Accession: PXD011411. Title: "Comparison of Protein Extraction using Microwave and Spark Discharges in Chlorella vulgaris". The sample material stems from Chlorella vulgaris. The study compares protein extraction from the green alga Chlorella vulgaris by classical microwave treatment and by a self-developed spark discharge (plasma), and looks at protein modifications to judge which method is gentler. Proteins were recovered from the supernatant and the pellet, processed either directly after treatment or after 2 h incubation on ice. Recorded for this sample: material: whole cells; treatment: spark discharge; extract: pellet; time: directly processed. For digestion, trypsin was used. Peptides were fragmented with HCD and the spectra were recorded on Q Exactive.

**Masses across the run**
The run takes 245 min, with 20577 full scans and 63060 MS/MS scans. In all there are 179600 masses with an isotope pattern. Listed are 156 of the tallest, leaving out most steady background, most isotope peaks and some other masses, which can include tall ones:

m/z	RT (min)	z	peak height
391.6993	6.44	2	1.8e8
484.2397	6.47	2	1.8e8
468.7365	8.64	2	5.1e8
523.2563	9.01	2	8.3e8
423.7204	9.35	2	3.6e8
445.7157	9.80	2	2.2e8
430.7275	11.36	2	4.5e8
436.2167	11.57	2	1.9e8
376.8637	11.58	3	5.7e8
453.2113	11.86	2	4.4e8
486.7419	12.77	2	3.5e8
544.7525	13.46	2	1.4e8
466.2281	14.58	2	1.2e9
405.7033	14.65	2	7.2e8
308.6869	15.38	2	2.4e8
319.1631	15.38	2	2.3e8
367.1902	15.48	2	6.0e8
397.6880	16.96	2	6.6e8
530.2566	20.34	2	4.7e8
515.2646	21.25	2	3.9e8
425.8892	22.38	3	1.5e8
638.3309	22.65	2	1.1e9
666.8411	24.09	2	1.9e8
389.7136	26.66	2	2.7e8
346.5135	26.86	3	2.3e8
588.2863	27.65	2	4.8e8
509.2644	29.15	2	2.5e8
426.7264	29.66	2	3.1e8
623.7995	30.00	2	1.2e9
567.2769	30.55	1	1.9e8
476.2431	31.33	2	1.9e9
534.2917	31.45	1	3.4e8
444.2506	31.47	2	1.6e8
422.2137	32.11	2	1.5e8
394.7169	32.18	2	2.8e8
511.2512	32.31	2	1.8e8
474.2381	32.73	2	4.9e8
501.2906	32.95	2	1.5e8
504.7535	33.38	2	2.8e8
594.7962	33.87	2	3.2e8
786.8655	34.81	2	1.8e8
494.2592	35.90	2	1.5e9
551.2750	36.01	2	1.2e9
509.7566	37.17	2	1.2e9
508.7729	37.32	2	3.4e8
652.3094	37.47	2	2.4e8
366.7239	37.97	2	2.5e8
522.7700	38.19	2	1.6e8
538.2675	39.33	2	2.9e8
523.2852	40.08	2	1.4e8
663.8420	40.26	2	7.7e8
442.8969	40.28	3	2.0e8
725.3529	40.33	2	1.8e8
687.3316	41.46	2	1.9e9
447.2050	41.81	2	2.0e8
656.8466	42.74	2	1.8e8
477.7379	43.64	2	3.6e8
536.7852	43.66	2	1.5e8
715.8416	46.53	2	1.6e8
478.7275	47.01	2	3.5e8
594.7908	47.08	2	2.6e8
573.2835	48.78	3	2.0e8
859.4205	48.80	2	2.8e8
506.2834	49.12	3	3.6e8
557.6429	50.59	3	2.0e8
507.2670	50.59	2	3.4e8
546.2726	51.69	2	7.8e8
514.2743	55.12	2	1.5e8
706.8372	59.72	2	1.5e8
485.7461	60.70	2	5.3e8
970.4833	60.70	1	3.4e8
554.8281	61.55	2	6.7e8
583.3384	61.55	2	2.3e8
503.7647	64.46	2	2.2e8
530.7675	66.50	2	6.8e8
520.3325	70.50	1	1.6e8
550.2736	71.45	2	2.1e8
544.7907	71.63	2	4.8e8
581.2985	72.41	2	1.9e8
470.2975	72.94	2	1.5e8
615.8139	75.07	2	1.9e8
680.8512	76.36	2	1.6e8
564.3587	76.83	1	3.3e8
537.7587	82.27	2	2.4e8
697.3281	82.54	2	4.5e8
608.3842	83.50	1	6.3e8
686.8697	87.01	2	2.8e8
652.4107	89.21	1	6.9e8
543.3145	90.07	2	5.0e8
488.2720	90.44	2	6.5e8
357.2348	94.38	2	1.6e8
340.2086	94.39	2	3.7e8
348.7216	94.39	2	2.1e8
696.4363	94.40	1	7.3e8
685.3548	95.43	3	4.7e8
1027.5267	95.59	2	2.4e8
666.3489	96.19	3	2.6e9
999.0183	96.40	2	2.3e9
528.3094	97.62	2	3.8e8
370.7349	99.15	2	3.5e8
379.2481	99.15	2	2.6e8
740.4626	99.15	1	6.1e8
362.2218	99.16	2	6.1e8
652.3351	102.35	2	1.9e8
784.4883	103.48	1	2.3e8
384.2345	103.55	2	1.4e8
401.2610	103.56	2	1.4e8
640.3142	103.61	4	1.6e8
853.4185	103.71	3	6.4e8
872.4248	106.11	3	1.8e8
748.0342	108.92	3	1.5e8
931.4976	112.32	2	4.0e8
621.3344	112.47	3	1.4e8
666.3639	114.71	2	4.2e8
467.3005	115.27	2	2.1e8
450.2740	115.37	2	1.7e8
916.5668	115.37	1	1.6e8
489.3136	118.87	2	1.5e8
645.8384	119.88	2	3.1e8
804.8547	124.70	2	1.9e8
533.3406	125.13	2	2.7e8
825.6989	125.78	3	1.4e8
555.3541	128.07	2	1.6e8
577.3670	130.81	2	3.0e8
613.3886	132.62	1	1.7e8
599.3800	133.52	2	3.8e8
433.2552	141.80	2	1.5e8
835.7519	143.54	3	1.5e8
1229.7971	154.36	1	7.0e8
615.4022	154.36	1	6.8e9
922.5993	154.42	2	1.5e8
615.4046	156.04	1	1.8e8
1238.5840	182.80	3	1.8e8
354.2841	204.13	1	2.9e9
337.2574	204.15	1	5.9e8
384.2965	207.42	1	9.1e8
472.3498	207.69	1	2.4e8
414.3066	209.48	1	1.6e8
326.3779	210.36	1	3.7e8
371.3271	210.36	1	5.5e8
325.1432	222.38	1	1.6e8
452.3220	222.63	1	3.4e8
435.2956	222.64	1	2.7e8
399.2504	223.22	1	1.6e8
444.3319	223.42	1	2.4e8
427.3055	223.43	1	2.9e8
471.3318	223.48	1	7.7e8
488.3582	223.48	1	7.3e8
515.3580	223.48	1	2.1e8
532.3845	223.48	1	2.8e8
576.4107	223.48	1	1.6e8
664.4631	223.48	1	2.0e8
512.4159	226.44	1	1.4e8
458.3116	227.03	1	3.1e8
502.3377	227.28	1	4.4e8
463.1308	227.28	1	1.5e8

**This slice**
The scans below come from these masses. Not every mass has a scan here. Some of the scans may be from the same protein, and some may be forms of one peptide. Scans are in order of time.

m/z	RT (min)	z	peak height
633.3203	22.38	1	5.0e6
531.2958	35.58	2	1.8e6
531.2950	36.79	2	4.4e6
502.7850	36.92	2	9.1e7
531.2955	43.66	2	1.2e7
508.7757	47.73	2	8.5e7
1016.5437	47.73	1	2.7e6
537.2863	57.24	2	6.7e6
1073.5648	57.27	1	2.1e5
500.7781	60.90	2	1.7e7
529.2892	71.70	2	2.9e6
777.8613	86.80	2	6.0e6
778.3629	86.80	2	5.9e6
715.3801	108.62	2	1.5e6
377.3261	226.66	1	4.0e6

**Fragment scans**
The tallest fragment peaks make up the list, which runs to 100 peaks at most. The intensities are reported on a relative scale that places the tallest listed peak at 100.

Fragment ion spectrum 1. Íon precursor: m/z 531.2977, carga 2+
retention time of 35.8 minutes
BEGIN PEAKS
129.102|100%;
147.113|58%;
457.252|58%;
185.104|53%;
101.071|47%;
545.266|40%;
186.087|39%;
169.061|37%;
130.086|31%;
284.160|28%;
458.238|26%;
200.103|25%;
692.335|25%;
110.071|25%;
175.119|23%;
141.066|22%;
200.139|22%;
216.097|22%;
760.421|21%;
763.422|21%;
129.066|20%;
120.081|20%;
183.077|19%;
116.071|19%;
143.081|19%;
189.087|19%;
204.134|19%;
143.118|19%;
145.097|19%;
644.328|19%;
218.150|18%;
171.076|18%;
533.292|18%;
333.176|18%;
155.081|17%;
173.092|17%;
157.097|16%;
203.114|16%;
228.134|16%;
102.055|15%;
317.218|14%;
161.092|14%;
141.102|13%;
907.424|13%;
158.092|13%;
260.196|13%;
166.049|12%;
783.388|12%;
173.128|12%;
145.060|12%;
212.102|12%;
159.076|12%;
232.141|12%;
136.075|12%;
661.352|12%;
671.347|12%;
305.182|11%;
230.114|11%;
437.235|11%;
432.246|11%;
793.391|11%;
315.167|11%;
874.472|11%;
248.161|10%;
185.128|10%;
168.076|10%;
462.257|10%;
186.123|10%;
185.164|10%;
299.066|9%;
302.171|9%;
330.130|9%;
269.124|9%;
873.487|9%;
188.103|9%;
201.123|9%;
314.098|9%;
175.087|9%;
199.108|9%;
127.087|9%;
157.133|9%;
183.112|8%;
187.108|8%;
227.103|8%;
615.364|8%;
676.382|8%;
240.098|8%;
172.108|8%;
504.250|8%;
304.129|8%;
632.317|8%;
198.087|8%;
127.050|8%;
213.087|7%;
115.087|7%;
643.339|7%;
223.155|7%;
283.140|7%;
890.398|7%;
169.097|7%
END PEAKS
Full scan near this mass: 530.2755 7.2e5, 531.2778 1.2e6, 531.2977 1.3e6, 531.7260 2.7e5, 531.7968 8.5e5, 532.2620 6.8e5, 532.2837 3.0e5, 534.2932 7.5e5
Assignments:
147.113 y1 +K
333.176 y2 +E(cam)
432.246 y3 +V
533.292 y4 +T
661.352 y5 +Q
760.421 y6 +V
189.087 b2 +ST
302.171 b3 +L
129.102 y1-H2O
130.086 y1-NH3
315.167 y2-H2O
643.339 y5-H2O
644.328 y5-NH3
171.076 b2-H2O
284.160 b3-H2O
161.092 a2
101.071 imm. Q
Candidate peptides:
1. STLVQTVE(cam)K 75%
2. none of these 25%
Source protein: Thioredoxin domain-containing protein (D9Q98_004312, A0A9D4TS18), if the peptide is right

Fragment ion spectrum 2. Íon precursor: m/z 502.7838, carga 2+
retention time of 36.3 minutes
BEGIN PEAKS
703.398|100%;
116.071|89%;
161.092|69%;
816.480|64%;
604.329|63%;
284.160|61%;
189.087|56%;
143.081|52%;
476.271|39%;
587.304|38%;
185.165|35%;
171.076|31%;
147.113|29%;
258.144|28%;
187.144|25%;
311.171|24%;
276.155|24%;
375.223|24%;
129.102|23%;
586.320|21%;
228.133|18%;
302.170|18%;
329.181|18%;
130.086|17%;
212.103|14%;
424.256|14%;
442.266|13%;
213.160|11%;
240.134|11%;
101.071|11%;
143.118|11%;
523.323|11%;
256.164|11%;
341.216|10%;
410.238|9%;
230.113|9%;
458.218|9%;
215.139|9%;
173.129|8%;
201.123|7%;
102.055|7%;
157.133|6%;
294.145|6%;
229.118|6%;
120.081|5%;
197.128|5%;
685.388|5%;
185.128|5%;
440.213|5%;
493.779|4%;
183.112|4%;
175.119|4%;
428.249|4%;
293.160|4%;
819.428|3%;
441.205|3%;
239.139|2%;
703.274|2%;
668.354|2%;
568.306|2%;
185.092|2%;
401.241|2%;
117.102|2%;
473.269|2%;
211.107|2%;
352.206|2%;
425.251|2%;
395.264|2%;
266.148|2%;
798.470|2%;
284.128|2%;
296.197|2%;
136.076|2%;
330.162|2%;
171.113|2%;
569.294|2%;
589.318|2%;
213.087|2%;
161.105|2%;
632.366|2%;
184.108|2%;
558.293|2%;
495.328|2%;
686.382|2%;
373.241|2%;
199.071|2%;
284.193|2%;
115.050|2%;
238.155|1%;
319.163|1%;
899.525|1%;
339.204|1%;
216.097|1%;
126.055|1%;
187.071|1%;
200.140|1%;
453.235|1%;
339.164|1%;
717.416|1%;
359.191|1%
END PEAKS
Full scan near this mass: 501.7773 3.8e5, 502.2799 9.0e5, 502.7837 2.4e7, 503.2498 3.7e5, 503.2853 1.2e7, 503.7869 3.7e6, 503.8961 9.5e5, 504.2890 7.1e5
Assignments:
147.113 y1 +K
276.155 y2 +E
375.223 y3 +V
476.271 y4 +T
604.329 y5 +Q
703.398 y6 +V
352.206 y6(2+)
816.480 y7 +L
189.087 b2 +ST
302.170 b3 +L
401.241 b4 +V
129.102 y1-H2O
130.086 y1-NH3
258.144 y2-H2O
586.320 y5-H2O
587.304 y5-NH3
685.388 y6-H2O
798.470 y7-H2O
899.525 y8-H2O
171.076 b2-H2O
284.160 b3-H2O
161.092 a2
373.241 a4
493.779 precursor-H2O(2+)
173.129 int TV-CO
183.112 int TV-H2O
185.165 int LV-CO
187.144 int TL-CO
197.128 int TL-H2O
200.140 int VQ-CO
201.123 int TV
211.107 int VE-H2O
212.103 int QT-H2O
213.160 int LV
215.139 int TL
228.133 int VQ
229.118 int VE
230.113 int QT
311.171 int VQT-H2O
329.181 int VQT
341.216 int LVQ
428.249 int VQTV
442.266 int TLVQ
101.071 imm. Q
102.055 imm. E
Candidate peptides:
1. STLVQTVEK 99%
Source protein: Thioredoxin domain-containing protein (D9Q98_004312, A0A9D4TS18)

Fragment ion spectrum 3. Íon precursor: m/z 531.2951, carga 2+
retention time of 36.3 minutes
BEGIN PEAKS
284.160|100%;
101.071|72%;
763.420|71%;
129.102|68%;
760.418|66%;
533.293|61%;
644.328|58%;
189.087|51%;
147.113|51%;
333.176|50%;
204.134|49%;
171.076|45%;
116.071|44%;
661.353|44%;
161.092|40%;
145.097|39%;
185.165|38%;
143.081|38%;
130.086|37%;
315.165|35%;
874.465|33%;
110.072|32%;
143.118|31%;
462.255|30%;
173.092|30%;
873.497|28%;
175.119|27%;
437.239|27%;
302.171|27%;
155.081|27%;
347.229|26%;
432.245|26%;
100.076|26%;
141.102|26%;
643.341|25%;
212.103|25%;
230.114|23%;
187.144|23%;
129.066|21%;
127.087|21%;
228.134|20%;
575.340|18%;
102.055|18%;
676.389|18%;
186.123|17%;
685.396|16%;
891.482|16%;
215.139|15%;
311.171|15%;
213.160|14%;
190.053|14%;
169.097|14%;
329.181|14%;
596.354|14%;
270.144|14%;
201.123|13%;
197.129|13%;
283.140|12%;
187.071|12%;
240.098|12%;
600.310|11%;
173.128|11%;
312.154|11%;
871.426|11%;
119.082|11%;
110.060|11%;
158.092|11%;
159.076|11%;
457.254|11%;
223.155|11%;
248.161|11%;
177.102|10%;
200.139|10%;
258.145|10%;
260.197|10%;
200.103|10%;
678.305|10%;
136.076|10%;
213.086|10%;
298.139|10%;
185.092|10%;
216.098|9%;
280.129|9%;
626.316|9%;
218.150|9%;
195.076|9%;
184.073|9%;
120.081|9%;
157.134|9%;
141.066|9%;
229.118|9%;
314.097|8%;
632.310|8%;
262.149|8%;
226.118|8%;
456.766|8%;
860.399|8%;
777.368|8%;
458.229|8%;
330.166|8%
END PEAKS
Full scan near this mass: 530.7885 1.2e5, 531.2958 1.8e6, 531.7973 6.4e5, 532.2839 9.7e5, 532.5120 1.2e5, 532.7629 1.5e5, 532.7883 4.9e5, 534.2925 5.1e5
Against scan 2, the neutral mass is about 57.02 Da heavier. Shared peaks include scan 2's b2, b3 and y1. Moved by the same mass: scan 2's y2 to 333.176, y3 to 432.245, y4 to 533.293, y5 to 661.353, y6 to 760.418.
Assignments:
147.113 y1 +K
333.176 y2 +E(cam)
432.245 y3 +V
533.293 y4 +T
661.353 y5 +Q
760.418 y6 +V
873.497 y7 +L
189.087 b2 +ST
302.171 b3 +L
129.102 y1-H2O
130.086 y1-NH3
315.165 y2-H2O
258.145 y4-H2O(2+)
643.341 y5-H2O
644.328 y5-NH3
171.076 b2-H2O
284.160 b3-H2O
161.092 a2
311.171 int VQT-H2O
329.181 int VQT
101.071 imm. Q
Candidate peptides:
1. STLVQTVE(cam)K 75%
2. none of these 25%
Source protein: Thioredoxin domain-containing protein (D9Q98_004312, A0A9D4TS18), if the peptide is right

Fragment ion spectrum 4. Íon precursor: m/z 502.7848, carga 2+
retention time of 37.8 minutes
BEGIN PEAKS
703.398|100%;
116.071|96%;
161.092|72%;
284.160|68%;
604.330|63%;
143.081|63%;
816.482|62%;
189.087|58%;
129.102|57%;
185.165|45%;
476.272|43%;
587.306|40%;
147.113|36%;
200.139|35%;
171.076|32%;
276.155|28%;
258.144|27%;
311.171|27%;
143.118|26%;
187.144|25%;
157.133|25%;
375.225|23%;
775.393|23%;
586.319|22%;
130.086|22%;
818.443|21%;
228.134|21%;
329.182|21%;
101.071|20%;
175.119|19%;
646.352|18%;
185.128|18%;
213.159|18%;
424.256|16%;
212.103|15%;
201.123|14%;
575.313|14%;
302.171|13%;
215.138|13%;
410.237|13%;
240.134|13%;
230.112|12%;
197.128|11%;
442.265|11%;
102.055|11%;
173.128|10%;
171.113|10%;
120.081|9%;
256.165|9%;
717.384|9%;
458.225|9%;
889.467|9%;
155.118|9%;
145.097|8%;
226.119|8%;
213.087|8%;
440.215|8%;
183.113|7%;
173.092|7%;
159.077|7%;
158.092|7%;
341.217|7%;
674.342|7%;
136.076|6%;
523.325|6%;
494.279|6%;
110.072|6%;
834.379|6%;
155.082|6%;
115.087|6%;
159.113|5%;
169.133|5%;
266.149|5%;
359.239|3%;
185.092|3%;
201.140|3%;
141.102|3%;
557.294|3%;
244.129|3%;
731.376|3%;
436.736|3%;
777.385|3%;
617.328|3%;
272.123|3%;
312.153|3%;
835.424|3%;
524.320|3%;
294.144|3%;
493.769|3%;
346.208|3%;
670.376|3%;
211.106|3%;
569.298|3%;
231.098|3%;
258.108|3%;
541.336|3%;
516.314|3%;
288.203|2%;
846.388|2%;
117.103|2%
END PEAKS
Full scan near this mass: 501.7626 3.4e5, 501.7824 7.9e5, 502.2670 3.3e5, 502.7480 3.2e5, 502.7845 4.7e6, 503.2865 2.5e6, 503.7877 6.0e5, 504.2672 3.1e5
The same precursor as scan 2, but 2 min later. Recurring here: scan 2's b3, y1, y2, y3, y4, y5, y6 and y7.
Assignments:
147.113 y1 +K
276.155 y2 +E
375.225 y3 +V
476.272 y4 +T
604.330 y5 +Q
703.398 y6 +V
816.482 y7 +L
189.087 b2 +ST
302.171 b3 +L
129.102 y1-H2O
130.086 y1-NH3
258.144 y2-H2O
586.319 y5-H2O
587.306 y5-NH3
171.076 b2-H2O
284.160 b3-H2O
161.092 a2
173.128 int TV-CO
183.113 int TV-H2O
185.165 int LV-CO
187.144 int TL-CO
197.128 int TL-H2O
200.139 int VQ-CO
201.123 int TV
212.103 int QT-H2O
213.159 int LV
215.138 int TL
228.134 int VQ
230.112 int QT
311.171 int VQT-H2O
329.182 int VQT
341.217 int LVQ
442.265 int TLVQ
458.225 int QTVE
101.071 imm. Q
102.055 imm. E
201.140 int VQ-CO M+1
Candidate peptides:
1. STLVQTVEK 99%
Source protein: Thioredoxin domain-containing protein (D9Q98_004312, A0A9D4TS18)

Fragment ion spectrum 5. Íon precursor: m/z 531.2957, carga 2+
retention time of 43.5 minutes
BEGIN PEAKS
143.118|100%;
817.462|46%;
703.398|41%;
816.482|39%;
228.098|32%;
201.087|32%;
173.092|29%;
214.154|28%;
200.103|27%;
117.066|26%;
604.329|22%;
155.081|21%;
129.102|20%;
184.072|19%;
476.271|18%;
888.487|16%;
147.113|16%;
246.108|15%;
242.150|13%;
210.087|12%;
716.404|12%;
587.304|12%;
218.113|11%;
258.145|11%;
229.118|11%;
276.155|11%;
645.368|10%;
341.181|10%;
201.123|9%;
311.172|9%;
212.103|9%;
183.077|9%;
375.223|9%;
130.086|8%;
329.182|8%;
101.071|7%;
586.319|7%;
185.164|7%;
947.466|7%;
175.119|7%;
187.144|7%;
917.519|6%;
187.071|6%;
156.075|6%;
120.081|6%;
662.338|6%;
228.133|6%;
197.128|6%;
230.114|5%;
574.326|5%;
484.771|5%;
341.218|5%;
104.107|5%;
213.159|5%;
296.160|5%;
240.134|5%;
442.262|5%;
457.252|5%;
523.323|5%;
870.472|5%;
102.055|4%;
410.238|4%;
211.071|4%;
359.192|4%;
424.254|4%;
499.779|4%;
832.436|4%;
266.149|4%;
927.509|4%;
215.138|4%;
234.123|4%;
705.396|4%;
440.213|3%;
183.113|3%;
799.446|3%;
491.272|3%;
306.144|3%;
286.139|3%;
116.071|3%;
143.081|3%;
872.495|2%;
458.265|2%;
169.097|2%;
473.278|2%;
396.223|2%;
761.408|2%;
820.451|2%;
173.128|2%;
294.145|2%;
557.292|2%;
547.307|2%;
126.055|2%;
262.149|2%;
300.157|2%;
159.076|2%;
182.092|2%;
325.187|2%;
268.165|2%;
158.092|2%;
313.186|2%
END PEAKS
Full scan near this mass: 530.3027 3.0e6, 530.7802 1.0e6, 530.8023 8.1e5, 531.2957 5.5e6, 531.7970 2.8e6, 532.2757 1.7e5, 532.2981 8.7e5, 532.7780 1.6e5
Against scan 4, this peptide measures about 57.02 Da heavier. Recurring here: that scan's y1, y2, y3, y4, y5, y6 and y7. Moved by the same mass: scan 4's b2 to 246.108, b3 to 359.192.
Assignments:
147.113 y1 +K
276.155 y2 +E
375.223 y3 +V
476.271 y4 +T
604.329 y5 +Q
703.398 y6 +V
816.482 y7 +L
246.108 b2 +(cam)-ST
359.192 b3 +L
458.265 b4 +V
586.319 b5 +Q
129.102 y1-H2O
130.086 y1-NH3
258.145 y2-H2O
587.304 y5-NH3
228.098 b2-H2O
341.181 b3-H2O
117.066 a1
218.113 a2
311.172 int VQT-H2O
329.182 int VQT
341.218 int LVQ
442.262 int TLVQ
101.071 imm. Q
102.055 imm. E
Candidate peptides:
1. (cam)-STLVQTVEK 70%
2. none of these 30%
Source protein: Thioredoxin domain-containing protein (D9Q98_004312, A0A9D4TS18), if the peptide is right

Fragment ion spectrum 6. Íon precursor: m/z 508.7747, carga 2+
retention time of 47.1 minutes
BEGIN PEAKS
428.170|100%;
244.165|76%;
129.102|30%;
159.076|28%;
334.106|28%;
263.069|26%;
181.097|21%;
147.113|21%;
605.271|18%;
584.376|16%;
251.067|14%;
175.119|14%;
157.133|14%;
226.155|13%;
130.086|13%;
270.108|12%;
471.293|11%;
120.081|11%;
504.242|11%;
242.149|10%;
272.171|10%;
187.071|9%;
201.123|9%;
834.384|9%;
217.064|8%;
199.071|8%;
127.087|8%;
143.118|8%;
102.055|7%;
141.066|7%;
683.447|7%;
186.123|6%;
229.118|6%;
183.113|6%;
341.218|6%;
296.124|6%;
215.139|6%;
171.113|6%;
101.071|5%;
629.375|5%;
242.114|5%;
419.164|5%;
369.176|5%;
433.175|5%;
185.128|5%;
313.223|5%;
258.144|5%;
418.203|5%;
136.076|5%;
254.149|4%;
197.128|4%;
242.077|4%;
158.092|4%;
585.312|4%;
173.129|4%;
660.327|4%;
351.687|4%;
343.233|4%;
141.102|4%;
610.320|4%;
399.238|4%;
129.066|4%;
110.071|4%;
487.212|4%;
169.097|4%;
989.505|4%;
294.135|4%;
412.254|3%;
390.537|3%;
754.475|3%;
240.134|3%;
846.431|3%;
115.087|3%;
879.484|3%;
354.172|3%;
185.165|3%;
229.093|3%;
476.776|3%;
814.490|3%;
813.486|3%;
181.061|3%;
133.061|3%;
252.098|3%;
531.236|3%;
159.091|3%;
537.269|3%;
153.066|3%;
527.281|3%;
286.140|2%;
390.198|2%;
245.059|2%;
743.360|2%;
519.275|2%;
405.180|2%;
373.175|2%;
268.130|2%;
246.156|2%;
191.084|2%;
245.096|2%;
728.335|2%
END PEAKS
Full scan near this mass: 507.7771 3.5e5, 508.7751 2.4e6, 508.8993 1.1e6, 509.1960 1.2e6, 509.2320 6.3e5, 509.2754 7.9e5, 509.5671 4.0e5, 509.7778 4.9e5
Assignments:
147.113 y1 +K
244.165 y2 +P
343.233 y3 +V
471.293 y5 +GA
584.376 y6 +I
683.447 y7 +V
754.475 y8 +A
263.069 b2 +M(ox)D
334.106 b3 +A
433.175 b4 +V
129.102 y1-H2O
130.086 y1-NH3
226.155 y2-H2O
199.071 b2-CH4SO
245.059 b2-H2O
270.108 b3-CH4SO
369.176 b4-CH4SO
610.320 b7-CH4SO
405.180 a4
476.776 precursor-CH4SO(2+)
242.149 int IGA
286.140 int DAV
341.218 int AVIG
Candidate peptides:
1. M(ox)DAVIGAVPK 99%
Source protein: Thioredoxin domain-containing protein (D9Q98_004312, A0A9D4TS18)

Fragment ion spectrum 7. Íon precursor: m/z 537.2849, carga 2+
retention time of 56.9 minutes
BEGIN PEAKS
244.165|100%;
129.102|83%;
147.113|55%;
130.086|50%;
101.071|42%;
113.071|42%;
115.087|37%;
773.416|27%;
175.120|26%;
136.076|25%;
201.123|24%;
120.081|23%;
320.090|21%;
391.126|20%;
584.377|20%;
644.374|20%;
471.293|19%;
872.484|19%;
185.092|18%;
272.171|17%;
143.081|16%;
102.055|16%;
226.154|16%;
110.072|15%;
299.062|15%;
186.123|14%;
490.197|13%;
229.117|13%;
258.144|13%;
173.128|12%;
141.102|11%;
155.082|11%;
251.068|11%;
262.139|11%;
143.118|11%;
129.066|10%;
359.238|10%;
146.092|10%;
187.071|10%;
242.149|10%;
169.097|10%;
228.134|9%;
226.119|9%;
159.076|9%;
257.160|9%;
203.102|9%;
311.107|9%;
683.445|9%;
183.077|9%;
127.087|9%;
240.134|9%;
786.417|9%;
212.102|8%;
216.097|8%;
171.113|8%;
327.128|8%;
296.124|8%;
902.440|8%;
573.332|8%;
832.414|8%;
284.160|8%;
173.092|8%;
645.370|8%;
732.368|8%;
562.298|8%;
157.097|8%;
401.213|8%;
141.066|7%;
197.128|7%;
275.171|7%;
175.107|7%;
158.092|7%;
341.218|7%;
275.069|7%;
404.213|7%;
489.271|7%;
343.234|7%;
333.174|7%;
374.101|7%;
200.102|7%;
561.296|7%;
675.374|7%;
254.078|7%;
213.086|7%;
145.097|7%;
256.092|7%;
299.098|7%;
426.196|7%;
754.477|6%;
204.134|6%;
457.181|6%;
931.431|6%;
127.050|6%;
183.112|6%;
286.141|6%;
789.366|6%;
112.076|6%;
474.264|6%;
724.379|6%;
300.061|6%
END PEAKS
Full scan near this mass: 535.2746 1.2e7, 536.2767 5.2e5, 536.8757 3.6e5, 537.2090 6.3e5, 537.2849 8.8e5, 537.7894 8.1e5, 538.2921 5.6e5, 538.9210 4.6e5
Relative to scan 6, this peptide measures about 57.02 Da heavier. Recurring here: that scan's y1, y2, y3, y5, y6, y7 and y8. Moved by the same mass: that scan's b2 to 320.090, b3 to 391.126, b4 to 490.197.
Assignments:
147.113 y1 +K
244.165 y2 +P
343.234 y3 +V
471.293 y5 +GA
584.377 y6 +I
683.445 y7 +V
754.477 y8 +A
320.090 b2 +(cam)-M(ox)D
391.126 b3 +A
490.197 b4 +V
129.102 y1-H2O
130.086 y1-NH3
226.154 y2-H2O
256.092 b2-CH4SO
327.128 b3-CH4SO
426.196 b4-CH4SO
228.134 int GAV
242.149 int IGA
286.141 int DAV
341.218 int AVIG
Candidate peptides:
1. (cam)-M(ox)DAVIGAVPK 70%
2. none of these 30%
Source protein: Thioredoxin domain-containing protein (D9Q98_004312, A0A9D4TS18), if the peptide is right

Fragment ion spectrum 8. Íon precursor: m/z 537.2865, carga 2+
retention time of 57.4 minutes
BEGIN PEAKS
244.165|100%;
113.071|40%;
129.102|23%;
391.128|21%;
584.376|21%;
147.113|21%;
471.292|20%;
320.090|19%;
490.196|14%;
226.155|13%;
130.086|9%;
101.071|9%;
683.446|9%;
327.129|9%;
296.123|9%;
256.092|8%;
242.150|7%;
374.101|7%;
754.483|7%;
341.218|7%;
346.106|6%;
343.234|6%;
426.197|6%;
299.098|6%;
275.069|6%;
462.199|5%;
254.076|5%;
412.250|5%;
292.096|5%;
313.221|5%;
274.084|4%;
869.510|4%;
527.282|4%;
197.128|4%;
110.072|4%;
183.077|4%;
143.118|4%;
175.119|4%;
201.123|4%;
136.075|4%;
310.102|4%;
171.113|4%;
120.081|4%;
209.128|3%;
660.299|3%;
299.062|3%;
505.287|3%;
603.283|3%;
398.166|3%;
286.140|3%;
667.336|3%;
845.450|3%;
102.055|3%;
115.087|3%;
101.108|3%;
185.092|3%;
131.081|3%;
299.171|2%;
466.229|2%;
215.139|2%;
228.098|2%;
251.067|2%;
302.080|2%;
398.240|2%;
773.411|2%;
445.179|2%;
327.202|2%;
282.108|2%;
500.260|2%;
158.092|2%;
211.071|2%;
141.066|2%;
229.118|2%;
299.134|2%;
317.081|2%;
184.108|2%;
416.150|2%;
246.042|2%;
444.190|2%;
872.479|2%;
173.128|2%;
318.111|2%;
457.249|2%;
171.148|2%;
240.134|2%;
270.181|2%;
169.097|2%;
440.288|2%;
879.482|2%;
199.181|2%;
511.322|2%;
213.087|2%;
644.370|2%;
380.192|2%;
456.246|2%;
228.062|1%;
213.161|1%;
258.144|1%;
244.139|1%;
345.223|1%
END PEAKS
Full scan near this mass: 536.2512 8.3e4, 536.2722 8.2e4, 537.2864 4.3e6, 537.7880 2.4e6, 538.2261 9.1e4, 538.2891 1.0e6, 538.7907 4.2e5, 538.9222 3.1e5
Relative to scan 6, this peptide measures about 57.02 Da heavier. The peaks in common include that scan's y1, y2, y3, y5, y6, y7 and y8. Moved by the same mass: that scan's b2 to 320.090, b3 to 391.128, b4 to 490.196.
Assignments:
147.113 y1 +K
244.165 y2 +P
343.234 y3 +V
471.292 y5 +GA
584.376 y6 +I
683.446 y7 +V
754.483 y8 +A
869.510 y9 +D
320.090 b2 +(cam)-M(ox)D
391.128 b3 +A
490.196 b4 +V
603.283 b5 +I
660.299 b6 +G
129.102 y1-H2O
130.086 y1-NH3
226.155 y2-H2O
256.092 b2-CH4SO
302.080 b2-H2O
327.129 b3-CH4SO
426.197 b4-CH4SO
667.336 b7-CH4SO
292.096 a2
462.199 a4
505.287 precursor-CH4SO(2+)
143.118 int AV-CO
171.113 int AV
197.128 int VP
213.161 int VI
242.150 int IGA
270.181 int VIG
286.140 int DAV
341.218 int AVIG
101.108 imm. K
Candidate peptides:
1. (cam)-M(ox)DAVIGAVPK 90%
Source protein: Thioredoxin domain-containing protein (D9Q98_004312, A0A9D4TS18)

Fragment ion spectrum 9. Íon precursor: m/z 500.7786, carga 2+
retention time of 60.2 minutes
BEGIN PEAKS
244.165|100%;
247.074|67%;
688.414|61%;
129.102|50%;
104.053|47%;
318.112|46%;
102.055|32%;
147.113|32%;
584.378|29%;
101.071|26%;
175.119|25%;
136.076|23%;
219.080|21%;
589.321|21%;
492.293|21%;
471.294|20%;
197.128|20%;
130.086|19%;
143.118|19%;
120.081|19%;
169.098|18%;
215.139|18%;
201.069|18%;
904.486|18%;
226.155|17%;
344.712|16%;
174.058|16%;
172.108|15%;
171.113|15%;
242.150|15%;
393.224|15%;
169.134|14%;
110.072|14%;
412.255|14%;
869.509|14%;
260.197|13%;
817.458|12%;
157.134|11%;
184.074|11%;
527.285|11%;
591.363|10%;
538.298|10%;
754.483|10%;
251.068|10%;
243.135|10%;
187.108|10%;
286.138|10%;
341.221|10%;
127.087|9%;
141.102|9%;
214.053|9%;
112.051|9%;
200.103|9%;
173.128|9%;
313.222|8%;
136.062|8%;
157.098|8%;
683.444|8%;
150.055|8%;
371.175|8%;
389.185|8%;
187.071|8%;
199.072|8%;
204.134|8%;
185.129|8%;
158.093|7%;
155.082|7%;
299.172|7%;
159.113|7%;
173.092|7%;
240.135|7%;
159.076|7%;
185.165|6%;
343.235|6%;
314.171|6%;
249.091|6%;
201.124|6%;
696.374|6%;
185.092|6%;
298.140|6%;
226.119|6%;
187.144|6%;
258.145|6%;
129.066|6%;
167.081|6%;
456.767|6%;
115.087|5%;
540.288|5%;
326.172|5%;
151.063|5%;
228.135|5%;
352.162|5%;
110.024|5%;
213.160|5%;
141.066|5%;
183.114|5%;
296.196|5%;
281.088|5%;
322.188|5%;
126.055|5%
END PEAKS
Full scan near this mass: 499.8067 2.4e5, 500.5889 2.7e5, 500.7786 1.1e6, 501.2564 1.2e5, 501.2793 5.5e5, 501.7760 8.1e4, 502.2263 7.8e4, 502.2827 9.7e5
Compared with scan 6, this peptide measures about 15.99 Da lighter. The peaks in common include that scan's y1, y2, y3, y5, y6, y7 and y8. Shifted by that mass: scan 6's b2 to 247.074, b3 to 318.112.
Assignments:
147.113 y1 +K
244.165 y2 +P
343.235 y3 +V
471.294 y5 +GA
584.378 y6 +I
683.444 y7 +V
754.483 y8 +A
869.509 y9 +D
247.074 b2 +MD
318.112 b3 +A
129.102 y1-H2O
130.086 y1-NH3
226.155 y2-H2O
219.080 a2
228.135 int GAV
242.150 int IGA
286.138 int DAV
341.221 int AVIG
104.053 imm. M
Candidate peptides:
1. MDAVIGAVPK 99%
Source protein: Thioredoxin domain-containing protein (D9Q98_004312, A0A9D4TS18)

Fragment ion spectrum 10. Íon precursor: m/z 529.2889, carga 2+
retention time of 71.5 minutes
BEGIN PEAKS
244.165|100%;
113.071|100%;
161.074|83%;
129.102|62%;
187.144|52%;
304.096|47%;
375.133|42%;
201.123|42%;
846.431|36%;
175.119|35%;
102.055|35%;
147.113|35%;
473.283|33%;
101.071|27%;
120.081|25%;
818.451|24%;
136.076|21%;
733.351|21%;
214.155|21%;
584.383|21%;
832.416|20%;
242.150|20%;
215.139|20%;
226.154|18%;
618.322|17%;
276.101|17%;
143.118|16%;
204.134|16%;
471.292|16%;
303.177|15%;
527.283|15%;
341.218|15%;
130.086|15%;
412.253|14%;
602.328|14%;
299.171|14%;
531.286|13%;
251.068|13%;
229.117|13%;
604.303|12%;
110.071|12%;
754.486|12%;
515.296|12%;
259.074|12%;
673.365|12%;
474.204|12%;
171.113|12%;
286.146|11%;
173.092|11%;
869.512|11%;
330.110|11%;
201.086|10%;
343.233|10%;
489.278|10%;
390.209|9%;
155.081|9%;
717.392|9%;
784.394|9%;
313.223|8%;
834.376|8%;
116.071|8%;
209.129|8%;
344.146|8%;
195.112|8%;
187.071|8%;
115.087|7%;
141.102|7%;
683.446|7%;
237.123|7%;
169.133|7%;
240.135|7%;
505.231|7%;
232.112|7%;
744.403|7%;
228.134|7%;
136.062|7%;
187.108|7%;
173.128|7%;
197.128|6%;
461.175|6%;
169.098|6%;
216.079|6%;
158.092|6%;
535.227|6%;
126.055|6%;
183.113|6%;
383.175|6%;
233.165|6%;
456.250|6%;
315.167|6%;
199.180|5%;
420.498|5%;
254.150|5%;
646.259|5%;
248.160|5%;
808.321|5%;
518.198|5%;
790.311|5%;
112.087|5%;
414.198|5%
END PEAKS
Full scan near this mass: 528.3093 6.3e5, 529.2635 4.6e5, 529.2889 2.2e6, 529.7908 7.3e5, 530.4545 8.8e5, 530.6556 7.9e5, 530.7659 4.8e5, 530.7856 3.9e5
Against scan 9, the neutral mass is about 57.02 Da heavier. Shared peaks include that scan's y1, y2, y3, y5, y7, y8 and y9. Moved by the same mass: scan 9's b2 to 304.096, b3 to 375.133.
Assignments:
147.113 y1 +K
244.165 y2 +P
343.233 y3 +V
471.292 y5 +GA
683.446 y7 +VI
754.486 y8 +A
869.512 y9 +D
304.096 b2 +(cam)-MD
375.133 b3 +A
474.204 b4 +V
129.102 y1-H2O
130.086 y1-NH3
226.154 y2-H2O
161.074 a1
276.101 a2
228.134 int GAV
242.150 int IGA
341.218 int AVIG
Candidate peptides:
1. (cam)-MDAVIGAVPK 90%
Source protein: Thioredoxin domain-containing protein (D9Q98_004312, A0A9D4TS18)

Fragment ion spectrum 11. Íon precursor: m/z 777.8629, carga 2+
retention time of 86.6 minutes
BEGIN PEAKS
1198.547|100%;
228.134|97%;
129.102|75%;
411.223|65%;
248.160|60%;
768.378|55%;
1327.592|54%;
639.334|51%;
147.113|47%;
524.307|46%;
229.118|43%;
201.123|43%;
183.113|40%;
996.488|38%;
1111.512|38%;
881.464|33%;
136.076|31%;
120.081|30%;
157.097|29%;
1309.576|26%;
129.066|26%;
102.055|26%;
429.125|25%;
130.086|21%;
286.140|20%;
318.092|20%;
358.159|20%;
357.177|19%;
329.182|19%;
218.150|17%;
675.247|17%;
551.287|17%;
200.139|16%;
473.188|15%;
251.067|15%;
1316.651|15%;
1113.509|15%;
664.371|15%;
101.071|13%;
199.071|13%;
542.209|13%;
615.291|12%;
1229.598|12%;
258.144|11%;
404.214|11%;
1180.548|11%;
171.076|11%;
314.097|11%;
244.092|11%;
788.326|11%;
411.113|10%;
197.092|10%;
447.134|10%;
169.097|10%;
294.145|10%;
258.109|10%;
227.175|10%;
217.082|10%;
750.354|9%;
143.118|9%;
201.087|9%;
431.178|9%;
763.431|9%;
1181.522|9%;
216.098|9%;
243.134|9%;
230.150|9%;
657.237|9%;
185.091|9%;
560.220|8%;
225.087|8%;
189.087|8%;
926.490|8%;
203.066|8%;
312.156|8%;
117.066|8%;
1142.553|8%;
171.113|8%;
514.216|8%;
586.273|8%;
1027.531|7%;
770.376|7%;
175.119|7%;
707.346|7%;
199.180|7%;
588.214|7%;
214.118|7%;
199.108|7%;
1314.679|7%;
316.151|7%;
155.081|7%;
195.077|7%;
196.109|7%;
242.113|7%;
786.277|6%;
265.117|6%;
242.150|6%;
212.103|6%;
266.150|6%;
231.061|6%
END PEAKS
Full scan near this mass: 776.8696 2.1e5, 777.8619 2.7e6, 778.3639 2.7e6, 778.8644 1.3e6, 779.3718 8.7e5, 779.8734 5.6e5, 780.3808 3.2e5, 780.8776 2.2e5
Assignments:
147.113 y1 +K
248.160 y2 +T
411.223 y3 +Y
524.307 y4 +L
639.334 y5 +D
768.378 y6 +E
881.464 y7 +L
996.488 y8 +D
1111.512 y9 +D
1198.547 y10 +S
1327.592 y11 +E
129.066 b2 +AG
228.134 b3 +V
357.177 b4 +E
129.102 y1-H2O
130.086 y1-NH3
230.150 y2-H2O
1181.522 y10-NH3
1309.576 y11-H2O
101.071 a2
200.139 a3
329.182 a4
157.097 int GV
189.087 int ES-CO
199.071 int ES-H2O
201.123 int VE-CO
203.066 int SD
217.082 int ES
229.118 int VE
231.061 int DD
243.134 int LE
265.117 int YT
286.140 int GVE
316.151 int VES
318.092 int SDD
358.159 int DLE
431.178 int VESD
447.134 int ESDD
473.188 int DDLE
102.055 imm. E
136.076 imm. Y
Candidate peptides:
1. AGVESDDLEDLYTK 99%
Source protein: Large ribosomal subunit protein uL18 C-terminal eukaryotes domain-containing protein (D9Q98_009980, A0A9D4TFV9)

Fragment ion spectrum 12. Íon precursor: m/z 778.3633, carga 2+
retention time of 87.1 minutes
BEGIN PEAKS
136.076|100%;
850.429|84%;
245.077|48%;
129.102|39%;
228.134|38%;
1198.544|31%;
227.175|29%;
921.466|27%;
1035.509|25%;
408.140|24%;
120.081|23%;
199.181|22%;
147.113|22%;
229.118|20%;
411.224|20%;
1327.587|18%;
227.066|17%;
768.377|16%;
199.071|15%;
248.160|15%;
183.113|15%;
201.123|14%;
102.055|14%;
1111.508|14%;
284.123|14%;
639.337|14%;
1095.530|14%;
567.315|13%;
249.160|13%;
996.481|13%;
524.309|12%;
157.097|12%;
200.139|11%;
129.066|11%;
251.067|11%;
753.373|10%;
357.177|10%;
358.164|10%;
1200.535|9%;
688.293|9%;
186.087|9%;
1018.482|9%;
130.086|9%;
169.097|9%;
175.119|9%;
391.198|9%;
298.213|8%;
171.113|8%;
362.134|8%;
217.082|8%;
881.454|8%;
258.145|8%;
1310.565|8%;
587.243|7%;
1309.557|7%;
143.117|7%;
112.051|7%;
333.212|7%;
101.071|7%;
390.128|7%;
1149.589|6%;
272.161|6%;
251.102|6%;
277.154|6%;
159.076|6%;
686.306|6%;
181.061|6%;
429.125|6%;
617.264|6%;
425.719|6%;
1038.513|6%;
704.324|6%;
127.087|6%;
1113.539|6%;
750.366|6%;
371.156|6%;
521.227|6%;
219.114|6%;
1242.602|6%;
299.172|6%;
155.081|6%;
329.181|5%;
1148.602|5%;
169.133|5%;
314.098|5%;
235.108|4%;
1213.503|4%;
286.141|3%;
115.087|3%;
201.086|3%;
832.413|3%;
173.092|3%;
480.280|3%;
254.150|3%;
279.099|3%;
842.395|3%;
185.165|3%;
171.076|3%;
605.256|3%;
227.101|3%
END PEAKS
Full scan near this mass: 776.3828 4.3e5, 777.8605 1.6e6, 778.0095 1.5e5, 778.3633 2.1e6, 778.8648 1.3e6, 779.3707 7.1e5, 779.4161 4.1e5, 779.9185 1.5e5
Assignments:
147.113 y1 +K
248.160 y2 +T
411.224 y3 +Y
524.309 y4 +L
639.337 y5 +D
768.377 y6 +E
881.454 y7 +L
996.481 y8 +D
1111.508 y9 +D
1198.544 y10 +S
1327.587 y11 +E
129.066 b2 +AG
228.134 b3 +V
357.177 b4 +E
129.102 y1-H2O
130.086 y1-NH3
750.366 y6-H2O
1310.565 y11-NH3
101.071 a2
200.139 a3
329.181 a4
286.141 int GVE
521.227 int EDLY
102.055 imm. E
136.076 imm. Y
Candidate peptides:
1. AGVESDDLEDLYTK isolated at M+1 99%
Source protein: Large ribosomal subunit protein uL18 C-terminal eukaryotes domain-containing protein (D9Q98_009980, A0A9D4TFV9)

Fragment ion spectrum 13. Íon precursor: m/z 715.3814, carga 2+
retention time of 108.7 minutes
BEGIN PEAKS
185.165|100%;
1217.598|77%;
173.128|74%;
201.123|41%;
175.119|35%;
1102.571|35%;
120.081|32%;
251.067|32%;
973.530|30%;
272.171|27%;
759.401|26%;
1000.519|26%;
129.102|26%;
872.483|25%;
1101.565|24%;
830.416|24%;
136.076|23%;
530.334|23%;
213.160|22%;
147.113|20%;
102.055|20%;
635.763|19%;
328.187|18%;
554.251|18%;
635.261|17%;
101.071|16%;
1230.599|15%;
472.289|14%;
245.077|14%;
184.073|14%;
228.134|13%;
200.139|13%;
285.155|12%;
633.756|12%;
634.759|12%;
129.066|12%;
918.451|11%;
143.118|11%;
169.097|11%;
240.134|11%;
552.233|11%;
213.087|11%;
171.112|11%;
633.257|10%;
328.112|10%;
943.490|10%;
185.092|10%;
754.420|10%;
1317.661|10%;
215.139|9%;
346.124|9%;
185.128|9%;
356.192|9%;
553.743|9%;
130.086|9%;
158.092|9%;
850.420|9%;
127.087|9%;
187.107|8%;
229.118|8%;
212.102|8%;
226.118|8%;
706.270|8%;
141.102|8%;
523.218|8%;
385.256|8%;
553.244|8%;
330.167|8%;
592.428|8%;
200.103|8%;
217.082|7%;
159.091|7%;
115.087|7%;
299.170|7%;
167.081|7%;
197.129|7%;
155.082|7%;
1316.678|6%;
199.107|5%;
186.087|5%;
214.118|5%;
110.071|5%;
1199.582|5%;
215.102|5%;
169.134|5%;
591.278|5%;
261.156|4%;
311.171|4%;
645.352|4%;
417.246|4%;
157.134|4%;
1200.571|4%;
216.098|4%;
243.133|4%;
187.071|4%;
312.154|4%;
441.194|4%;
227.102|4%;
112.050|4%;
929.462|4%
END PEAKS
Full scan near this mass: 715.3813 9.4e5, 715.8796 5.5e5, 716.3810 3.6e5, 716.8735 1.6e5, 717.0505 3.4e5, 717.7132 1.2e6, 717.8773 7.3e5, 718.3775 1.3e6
Assignments:
175.119 y1 +R
417.246 y3 +LE
530.334 y4 +L
645.352 y5 +D
759.401 y6 +N
872.483 y7 +L
973.530 y8 +T
1102.571 y9 +E
1217.598 y10 +D
1316.678 y11 +V
213.160 b2 +IV
328.187 b3 +D
158.092 y1-NH3
1199.582 y10-H2O
1200.571 y10-NH3
185.165 a2
328.112 int DET-H2O
346.124 int DET
102.055 imm. E
Candidate peptides:
1. IVDETLNDLLER 99%
Source protein: ferroxidase (D9Q98_001233, A0A9D4TZH5)

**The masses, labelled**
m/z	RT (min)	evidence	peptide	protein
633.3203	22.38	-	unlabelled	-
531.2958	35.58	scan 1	STLVQTVE(cam)K (uncertain)	Thioredoxin domain-containing protein (A0A9D4TS18), if the peptide is right
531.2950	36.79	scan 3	STLVQTVE(cam)K (uncertain)	Thioredoxin domain-containing protein (A0A9D4TS18), if the peptide is right
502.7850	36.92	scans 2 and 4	STLVQTVEK	Thioredoxin domain-containing protein (A0A9D4TS18)
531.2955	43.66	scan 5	(cam)-STLVQTVEK (uncertain)	Thioredoxin domain-containing protein (A0A9D4TS18), if the peptide is right
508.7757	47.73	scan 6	M(ox)DAVIGAVPK	Thioredoxin domain-containing protein (A0A9D4TS18)
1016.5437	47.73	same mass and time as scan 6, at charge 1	M(ox)DAVIGAVPK	Thioredoxin domain-containing protein (A0A9D4TS18)
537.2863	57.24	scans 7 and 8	(cam)-M(ox)DAVIGAVPK	Thioredoxin domain-containing protein (A0A9D4TS18)
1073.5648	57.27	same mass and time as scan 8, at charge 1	(cam)-M(ox)DAVIGAVPK	Thioredoxin domain-containing protein (A0A9D4TS18)
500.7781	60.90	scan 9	MDAVIGAVPK	Thioredoxin domain-containing protein (A0A9D4TS18)
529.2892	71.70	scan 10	(cam)-MDAVIGAVPK	Thioredoxin domain-containing protein (A0A9D4TS18)
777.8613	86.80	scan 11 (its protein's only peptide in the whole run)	AGVESDDLEDLYTK	Large ribosomal subunit protein uL18 C-terminal eukaryotes domain-containing protein (A0A9D4TFV9) (rests on one peptide)
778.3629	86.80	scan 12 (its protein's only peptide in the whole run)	AGVESDDLEDLYTK isolated at M+1	Large ribosomal subunit protein uL18 C-terminal eukaryotes domain-containing protein (A0A9D4TFV9) (rests on one peptide)
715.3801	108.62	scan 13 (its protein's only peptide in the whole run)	IVDETLNDLLER	ferroxidase (A0A9D4TZH5) (rests on one peptide)
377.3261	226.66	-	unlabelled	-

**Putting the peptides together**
- Scans 2, 4, 6, 8, 9 and 10: 2 peptides of Thioredoxin domain-containing protein (D9Q98_004312, A0A9D4TS18). These scans cover residues 143-161 of its 164 residues. Scans 1, 3, 5 and 7 may belong here too.